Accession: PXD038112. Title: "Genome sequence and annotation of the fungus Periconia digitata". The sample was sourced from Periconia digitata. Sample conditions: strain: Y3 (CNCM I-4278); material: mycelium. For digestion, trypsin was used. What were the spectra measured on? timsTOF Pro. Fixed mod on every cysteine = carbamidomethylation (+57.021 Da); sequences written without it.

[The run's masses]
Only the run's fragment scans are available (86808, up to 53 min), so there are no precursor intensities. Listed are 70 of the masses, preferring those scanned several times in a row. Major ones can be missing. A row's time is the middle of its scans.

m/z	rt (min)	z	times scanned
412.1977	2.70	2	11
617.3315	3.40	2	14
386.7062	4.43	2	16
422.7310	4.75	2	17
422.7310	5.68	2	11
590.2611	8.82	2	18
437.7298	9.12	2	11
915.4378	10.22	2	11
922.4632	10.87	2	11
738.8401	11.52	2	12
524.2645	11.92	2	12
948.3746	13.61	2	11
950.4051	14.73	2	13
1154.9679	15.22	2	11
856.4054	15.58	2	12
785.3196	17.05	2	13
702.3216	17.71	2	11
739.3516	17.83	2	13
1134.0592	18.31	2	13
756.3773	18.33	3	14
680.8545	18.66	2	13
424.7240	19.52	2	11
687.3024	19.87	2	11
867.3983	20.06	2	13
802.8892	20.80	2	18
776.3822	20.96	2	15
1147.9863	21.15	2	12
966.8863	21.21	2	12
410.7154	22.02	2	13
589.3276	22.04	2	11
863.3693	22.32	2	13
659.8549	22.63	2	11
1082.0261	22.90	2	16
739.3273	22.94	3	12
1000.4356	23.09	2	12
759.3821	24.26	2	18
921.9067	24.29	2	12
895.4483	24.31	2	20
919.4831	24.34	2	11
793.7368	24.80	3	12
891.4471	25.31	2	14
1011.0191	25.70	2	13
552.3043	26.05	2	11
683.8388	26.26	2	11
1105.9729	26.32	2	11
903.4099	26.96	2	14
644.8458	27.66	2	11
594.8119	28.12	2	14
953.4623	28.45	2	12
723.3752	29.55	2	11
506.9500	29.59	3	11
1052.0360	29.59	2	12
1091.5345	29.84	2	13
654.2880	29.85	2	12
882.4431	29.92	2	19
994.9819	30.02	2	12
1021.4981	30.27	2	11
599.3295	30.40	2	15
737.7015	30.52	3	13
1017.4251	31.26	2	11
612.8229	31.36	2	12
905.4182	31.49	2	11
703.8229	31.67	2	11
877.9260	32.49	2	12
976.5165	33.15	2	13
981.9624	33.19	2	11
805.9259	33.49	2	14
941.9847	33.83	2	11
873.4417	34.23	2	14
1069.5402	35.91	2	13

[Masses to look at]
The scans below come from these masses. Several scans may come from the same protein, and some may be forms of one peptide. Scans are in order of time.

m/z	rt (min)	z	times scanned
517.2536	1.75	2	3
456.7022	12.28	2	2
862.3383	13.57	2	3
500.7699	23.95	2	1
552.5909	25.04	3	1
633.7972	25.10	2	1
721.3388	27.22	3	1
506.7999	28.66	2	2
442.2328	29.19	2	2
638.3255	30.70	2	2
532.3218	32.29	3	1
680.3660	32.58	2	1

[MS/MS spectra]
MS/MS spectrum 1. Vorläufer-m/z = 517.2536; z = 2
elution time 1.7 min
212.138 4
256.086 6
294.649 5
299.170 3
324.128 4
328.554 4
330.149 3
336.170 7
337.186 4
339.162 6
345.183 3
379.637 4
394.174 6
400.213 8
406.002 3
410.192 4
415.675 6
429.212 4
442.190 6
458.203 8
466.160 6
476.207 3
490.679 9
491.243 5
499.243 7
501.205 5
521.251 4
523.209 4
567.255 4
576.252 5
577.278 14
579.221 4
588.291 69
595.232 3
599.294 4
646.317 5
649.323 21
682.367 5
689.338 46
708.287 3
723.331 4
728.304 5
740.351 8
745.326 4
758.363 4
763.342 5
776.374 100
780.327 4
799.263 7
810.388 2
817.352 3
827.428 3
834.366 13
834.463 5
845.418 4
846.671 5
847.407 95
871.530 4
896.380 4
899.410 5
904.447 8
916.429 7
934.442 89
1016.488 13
Call: unidentified

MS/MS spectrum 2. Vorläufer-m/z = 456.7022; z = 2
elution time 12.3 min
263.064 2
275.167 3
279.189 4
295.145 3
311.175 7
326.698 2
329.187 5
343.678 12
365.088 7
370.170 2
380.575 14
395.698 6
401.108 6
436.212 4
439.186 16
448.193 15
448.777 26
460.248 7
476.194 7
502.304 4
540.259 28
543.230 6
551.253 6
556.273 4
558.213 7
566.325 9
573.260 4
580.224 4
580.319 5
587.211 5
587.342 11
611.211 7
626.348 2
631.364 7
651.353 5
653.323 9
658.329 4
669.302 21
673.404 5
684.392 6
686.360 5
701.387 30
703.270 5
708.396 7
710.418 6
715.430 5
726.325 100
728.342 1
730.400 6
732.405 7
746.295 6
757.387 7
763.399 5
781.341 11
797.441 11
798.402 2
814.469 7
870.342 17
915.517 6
Call: WGETEYK (possible)
Peak assignments: 448.19: p-NH3²⁺, 540.26: y4, 669.30: y5, 726.33: y6

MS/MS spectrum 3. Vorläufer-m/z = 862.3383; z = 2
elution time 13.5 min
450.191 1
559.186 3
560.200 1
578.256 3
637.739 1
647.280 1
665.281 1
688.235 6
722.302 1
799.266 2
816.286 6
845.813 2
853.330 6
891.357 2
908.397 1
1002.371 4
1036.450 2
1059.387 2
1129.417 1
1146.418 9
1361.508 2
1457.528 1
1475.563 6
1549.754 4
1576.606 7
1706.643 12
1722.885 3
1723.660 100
Call: FTNSQSGWQEGGCHE (confident)
Peak assignments: 450.19: b4, 559.19: y5, 578.26: b5, 637.74: y11²⁺, 647.28: b6-H2O, 665.28: b6, 688.24: y6, 722.30: b7, 799.27: y7-NH3, 816.29: y7, 853.33: p-H2O²⁺, 891.36: b8-NH3, 908.40: b8, 1002.37: y8, 1036.45: b9, 1059.39: y9, 1129.42: y10-NH3, 1146.42: y10, 1361.51: y12, 1457.53: y13-H2O, 1475.56: y13, 1576.61: b14, 1723.66: p

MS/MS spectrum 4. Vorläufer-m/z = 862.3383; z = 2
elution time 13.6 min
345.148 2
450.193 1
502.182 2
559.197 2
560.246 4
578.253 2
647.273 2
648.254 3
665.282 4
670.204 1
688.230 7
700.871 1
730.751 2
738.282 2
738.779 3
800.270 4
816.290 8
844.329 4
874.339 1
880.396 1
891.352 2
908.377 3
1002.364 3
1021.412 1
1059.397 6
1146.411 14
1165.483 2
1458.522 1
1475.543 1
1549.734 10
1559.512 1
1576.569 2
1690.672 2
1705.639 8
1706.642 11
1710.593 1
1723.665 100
Same precursor as scan 3 and at about the same time. Recurring here: scan 3's b8, y5, y6, y7, y8, y9, y10 and y13.
Call: FTNSQSGWQEGGCHE (confident)
Peak assignments: 345.15: b3-H2O, 450.19: b4, 559.20: y5, 560.25: b5-H2O, 578.25: b5, 647.27: b6-H2O, 648.25: b6-NH3, 665.28: b6, 688.23: y6, 738.28: y13²⁺, 816.29: y7, 891.35: b8-NH3, 908.38: b8, 1002.36: y8, 1059.40: y9, 1146.41: y10, 1165.48: b10, 1458.52: y13-NH3, 1475.54: y13, 1576.57: y14, 1723.67: p

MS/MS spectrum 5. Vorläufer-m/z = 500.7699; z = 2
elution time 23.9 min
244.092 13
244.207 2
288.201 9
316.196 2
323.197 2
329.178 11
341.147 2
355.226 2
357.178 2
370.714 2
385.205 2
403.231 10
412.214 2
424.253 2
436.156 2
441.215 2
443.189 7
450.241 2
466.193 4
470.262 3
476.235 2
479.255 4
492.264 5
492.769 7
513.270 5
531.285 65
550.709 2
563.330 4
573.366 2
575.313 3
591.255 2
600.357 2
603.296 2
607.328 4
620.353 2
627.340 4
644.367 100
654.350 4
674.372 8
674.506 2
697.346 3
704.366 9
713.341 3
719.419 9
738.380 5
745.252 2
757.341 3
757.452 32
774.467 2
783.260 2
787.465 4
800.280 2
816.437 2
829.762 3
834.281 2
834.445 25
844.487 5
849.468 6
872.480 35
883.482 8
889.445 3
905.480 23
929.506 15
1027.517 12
Call: AGDLIQDIR (confident)
Peak assignments: 244.09: b3, 288.20: y2, 329.18: a4, 357.18: b4, 370.71: y6-NH3²⁺, 403.23: y3, 470.26: b5, 492.26: p-NH3²⁺, 513.27: y4-H2O, 531.29: y4, 627.34: y5-NH3, 644.37: y5, 713.34: b7, 757.45: y6, 872.48: y7, 929.51: y8

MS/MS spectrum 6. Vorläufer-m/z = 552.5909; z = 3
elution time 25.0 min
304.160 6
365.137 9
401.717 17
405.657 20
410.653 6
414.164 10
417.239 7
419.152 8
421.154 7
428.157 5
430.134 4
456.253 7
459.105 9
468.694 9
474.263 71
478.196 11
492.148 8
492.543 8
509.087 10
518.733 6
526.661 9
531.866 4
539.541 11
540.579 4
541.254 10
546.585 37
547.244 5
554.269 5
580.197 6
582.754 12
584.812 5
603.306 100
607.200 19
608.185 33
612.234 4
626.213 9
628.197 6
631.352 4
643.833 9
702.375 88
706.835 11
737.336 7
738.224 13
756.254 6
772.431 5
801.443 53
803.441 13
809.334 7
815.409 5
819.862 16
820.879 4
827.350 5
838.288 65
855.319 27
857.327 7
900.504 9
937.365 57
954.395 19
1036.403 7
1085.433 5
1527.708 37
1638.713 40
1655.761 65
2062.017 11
Call: QDEDHMVVVEGLER (confident)
Peak assignments: 304.16: y2, 417.24: y3, 456.25: y4-H2O, 468.69: b8-H2O²⁺, 474.26: y4, 518.73: b9-NH3²⁺, 546.59: p-H2O³⁺, 582.75: b10-H2O²⁺, 584.81: y10²⁺, 603.31: y5, 607.20: b5-H2O, 608.19: b5-NH3, 702.38: y6, 706.84: y12²⁺, 756.25: b6, 801.44: y7, 838.29: b7-NH3, 855.32: b7, 900.50: y8, 937.37: b8-NH3, 954.40: b8, 1527.71: y13, 1655.76: p

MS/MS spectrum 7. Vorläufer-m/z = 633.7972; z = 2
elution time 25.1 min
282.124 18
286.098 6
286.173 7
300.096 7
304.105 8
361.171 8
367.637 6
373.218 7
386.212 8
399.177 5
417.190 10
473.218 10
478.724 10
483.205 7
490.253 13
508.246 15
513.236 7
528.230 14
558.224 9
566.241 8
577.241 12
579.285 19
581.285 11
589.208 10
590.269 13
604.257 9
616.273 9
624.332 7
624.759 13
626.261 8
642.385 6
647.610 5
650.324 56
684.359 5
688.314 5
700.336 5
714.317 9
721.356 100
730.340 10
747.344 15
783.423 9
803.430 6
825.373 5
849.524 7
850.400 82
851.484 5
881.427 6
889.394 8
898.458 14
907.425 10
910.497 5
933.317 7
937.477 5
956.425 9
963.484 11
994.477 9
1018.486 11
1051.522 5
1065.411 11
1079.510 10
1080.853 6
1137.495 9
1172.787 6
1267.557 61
Call: STDLEAAAFGER (confident)
Peak assignments: 286.10: b3-H2O, 399.18: b4-H2O, 417.19: b4, 508.25: y4, 528.23: b5-H2O, 579.29: y5, 581.29: y11-H2O²⁺, 650.32: y6, 688.31: b7, 721.36: y7, 850.40: y8, 963.48: y9

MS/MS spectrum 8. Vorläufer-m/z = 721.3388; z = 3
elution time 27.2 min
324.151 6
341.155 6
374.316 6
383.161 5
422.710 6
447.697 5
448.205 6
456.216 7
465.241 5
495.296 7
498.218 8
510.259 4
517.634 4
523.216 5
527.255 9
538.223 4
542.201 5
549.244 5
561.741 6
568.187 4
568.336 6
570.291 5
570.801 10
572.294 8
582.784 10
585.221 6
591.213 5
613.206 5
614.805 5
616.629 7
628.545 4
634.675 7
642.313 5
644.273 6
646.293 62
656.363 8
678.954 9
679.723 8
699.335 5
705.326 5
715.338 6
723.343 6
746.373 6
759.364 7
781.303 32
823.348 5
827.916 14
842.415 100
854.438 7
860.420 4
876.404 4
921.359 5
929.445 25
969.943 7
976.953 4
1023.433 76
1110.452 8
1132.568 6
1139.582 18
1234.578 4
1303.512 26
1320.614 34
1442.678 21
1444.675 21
Call: AEHANEELEPLSPVPEGMGR (probable)
Peak assignments: 447.70: b8²⁺, 456.22: y9-H2O²⁺, 523.22: b5, 549.24: y5, 570.29: y11²⁺, 646.29: y6, 715.34: p-H2O³⁺, 781.30: b7, 842.42: y8, 929.45: y9, 1023.43: b9, 1139.58: y11, 1320.61: b12

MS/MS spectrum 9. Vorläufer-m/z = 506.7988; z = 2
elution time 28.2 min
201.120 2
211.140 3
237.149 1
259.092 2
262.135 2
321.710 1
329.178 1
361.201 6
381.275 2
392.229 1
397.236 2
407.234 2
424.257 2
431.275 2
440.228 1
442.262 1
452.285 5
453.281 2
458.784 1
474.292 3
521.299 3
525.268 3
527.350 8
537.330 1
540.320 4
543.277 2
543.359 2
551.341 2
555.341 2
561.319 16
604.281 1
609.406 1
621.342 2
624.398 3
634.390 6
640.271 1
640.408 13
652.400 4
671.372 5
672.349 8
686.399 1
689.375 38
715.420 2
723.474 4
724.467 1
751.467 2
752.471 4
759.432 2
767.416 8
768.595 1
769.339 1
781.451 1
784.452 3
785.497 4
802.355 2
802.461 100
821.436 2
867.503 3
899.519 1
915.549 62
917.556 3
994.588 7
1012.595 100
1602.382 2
Call: PLLQSLVDK (confident)
Peak assignments: 201.12: int(SL), 211.14: b2, 262.14: y2, 329.18: int(LQS), 361.20: y3, 442.26: int(LLQS), 452.29: b4, 474.29: y4, 521.30: b5-H2O, 561.32: y5, 634.39: b6-H2O, 652.40: b6, 671.37: y6-H2O, 672.35: y6-NH3, 689.38: y6, 723.47: a7, 751.47: b7, 784.45: y7-H2O, 802.46: y7, 915.55: y8, 1012.60: p

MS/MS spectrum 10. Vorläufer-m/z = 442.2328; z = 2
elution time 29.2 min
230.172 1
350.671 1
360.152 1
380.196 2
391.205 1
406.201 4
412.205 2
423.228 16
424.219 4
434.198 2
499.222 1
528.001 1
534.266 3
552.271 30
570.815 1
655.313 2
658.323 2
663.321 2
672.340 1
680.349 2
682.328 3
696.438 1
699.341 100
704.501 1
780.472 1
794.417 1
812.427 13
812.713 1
Call: ALFEFTR (confident)
Peak assignments: 406.20: y3-NH3, 423.23: y3, 534.27: y4-H2O, 552.27: y4, 682.33: y5-NH3, 699.34: y5, 794.42: y6-H2O, 812.43: y6

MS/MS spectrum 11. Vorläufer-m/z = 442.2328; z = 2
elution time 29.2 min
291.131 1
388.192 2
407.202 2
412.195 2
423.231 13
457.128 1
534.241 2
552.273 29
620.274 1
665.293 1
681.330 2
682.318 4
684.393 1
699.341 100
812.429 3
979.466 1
Same precursor as scan 10 and at about the same time. Recurring here: scan 10's y3, y4, y5 and y6.
Call: ALFEFTR (confident)
Peak assignments: 423.23: y3, 552.27: y4, 681.33: y5-H2O, 682.32: y5-NH3, 699.34: y5, 812.43: y6

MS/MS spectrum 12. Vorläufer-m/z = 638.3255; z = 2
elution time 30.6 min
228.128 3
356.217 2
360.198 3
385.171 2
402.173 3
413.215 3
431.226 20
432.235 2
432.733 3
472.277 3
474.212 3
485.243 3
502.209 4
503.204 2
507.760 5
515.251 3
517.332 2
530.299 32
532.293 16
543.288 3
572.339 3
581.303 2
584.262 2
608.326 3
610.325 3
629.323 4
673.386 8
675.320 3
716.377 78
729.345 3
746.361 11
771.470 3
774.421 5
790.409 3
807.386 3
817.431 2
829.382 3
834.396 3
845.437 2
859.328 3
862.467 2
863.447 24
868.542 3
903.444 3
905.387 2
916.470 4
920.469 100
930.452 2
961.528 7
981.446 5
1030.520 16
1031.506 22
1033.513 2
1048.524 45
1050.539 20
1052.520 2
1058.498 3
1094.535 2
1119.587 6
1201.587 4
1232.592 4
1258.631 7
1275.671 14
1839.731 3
Call: GGIQGFWVANAR (confident)
Peak assignments: 360.20: y3, 413.22: b5, 432.24: y7²⁺, 530.30: y5, 581.30: y10²⁺, 629.32: p-H2O²⁺, 716.38: y6, 729.35: b7-NH3, 746.36: b7, 817.43: a8, 845.44: b8, 863.45: y7, 903.44: y8-NH3, 916.47: b9, 920.47: y8, 1030.52: b10, 1031.51: y9-NH3, 1048.52: y9

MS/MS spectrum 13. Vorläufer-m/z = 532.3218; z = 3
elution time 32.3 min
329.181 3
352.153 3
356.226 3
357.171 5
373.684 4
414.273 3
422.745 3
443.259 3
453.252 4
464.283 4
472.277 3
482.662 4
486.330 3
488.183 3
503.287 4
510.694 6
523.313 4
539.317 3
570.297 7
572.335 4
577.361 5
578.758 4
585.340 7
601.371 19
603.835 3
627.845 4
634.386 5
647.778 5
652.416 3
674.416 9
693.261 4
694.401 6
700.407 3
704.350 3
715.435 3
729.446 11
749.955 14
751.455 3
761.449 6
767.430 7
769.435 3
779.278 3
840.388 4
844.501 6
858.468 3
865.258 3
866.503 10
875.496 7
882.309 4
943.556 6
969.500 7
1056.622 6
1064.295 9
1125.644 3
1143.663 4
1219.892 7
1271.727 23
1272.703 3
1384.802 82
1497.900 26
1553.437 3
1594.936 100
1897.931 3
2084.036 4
Against scan 9, this peptide measures about 582.36 Da heavier. Shifted by that mass: scan 9's y2 to 844.50 (y7 here), y3 to 943.56 (y8 here), y5 to 1143.66 (y10 here), y6 to 1271.73 (y11 here), y7 to 1384.80 (y12 here).
Call: PLLQSLVDKDIVVR (confident)
Peak assignments: 329.18: int(LQS), 356.23: y3-NH3, 422.75: y7²⁺, 472.28: y8²⁺, 539.32: b5, 572.34: y10²⁺, 601.37: y5, 627.85: y11-NH3²⁺, 634.39: b6-H2O, 844.50: y7, 866.50: b8, 943.56: y8, 1056.62: y9, 1125.64: y10-H2O, 1143.66: y10, 1271.73: y11, 1384.80: y12, 1497.90: y13

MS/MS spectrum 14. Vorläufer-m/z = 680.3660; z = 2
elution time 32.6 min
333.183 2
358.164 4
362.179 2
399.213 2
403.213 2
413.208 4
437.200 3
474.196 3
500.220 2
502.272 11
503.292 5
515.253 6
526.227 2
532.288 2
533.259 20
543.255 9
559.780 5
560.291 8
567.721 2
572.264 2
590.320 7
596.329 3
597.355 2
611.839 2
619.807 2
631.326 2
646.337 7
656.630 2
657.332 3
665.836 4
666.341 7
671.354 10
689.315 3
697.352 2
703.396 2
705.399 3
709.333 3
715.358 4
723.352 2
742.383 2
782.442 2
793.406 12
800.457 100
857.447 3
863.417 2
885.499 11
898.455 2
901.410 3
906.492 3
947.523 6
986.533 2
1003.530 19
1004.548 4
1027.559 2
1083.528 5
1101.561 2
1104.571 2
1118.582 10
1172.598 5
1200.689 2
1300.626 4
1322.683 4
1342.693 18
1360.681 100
Call: GIANGFPLSGIASR (confident)
Peak assignments: 333.18: y3, 413.21: b5, 503.29: y5, 532.29: a6, 543.26: b6-NH3, 560.29: b6, 590.32: y6, 657.33: b7, 671.35: p-H2O²⁺, 703.40: y7, 782.44: y8-H2O, 800.46: y8, 857.45: b9, 947.52: y9, 986.53: y10-H2O, 1004.55: y10, 1027.56: b11, 1101.56: y11-NH3, 1118.58: y11, 1172.60: y12-NH3
Probable co-eluting peptide: EIDPIFIPSSDK (2+), giving 646.34: y6, 715.36: b6, 793.41: y7, 906.49: y8

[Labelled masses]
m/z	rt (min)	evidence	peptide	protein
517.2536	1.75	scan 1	unlabelled	-
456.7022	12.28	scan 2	WGETEYK (only a guess)	Sm protein F (A0A9W4U3F9), if the peptide is right
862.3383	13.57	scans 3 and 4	FTNSQSGWQEGGCHE	Copper transport protein (A0A9W4UD99)
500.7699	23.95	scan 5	AGDLIQDIR	4-aminobutyrate aminotransferase (A0A9W4UD32)
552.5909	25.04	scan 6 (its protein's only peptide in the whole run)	QDEDHMVVVEGLER	DUF967 domain protein (A0A9W4UBR6) (rests on one peptide)
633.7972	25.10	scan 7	STDLEAAAFGER	4-aminobutyrate aminotransferase (A0A9W4UD32)
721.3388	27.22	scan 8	AEHANEELEPLSPVPEGMGR	Copper transport protein (A0A9W4UD99)
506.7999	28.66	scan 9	PLLQSLVDK	Sm protein F (A0A9W4U3F9)
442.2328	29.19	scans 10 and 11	ALFEFTR	Copper transport protein (A0A9W4UD99)
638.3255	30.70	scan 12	GGIQGFWVANAR	Copper transport protein (A0A9W4UD99)
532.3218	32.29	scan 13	PLLQSLVDKDIVVR	Sm protein F (A0A9W4U3F9)
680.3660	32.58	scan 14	GIANGFPLSGIASR	4-aminobutyrate aminotransferase (A0A9W4UD32)

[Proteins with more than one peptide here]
- Scans 3, 4, 8, 10, 11 and 12: 4 peptides of Copper transport protein (PDIGIT_LOCUS5638, A0A9W4UD99). These scans cover residues 84-103, 119-130, 140-146 and 182-196 of its 196 residues.
- Scans 5, 7 and 14: 3 peptides of 4-aminobutyrate aminotransferase (PDIGIT_LOCUS5116, A0A9W4UD32). These scans cover residues 37-48, 314-327 and 390-398 of its 486 residues.
- Scans 9 and 13: 2 peptides of Sm protein F (PDIGIT_LOCUS1428, A0A9W4U3F9). These scans cover residues 11-24 of its 93 residues. Scan 2 may belong here too.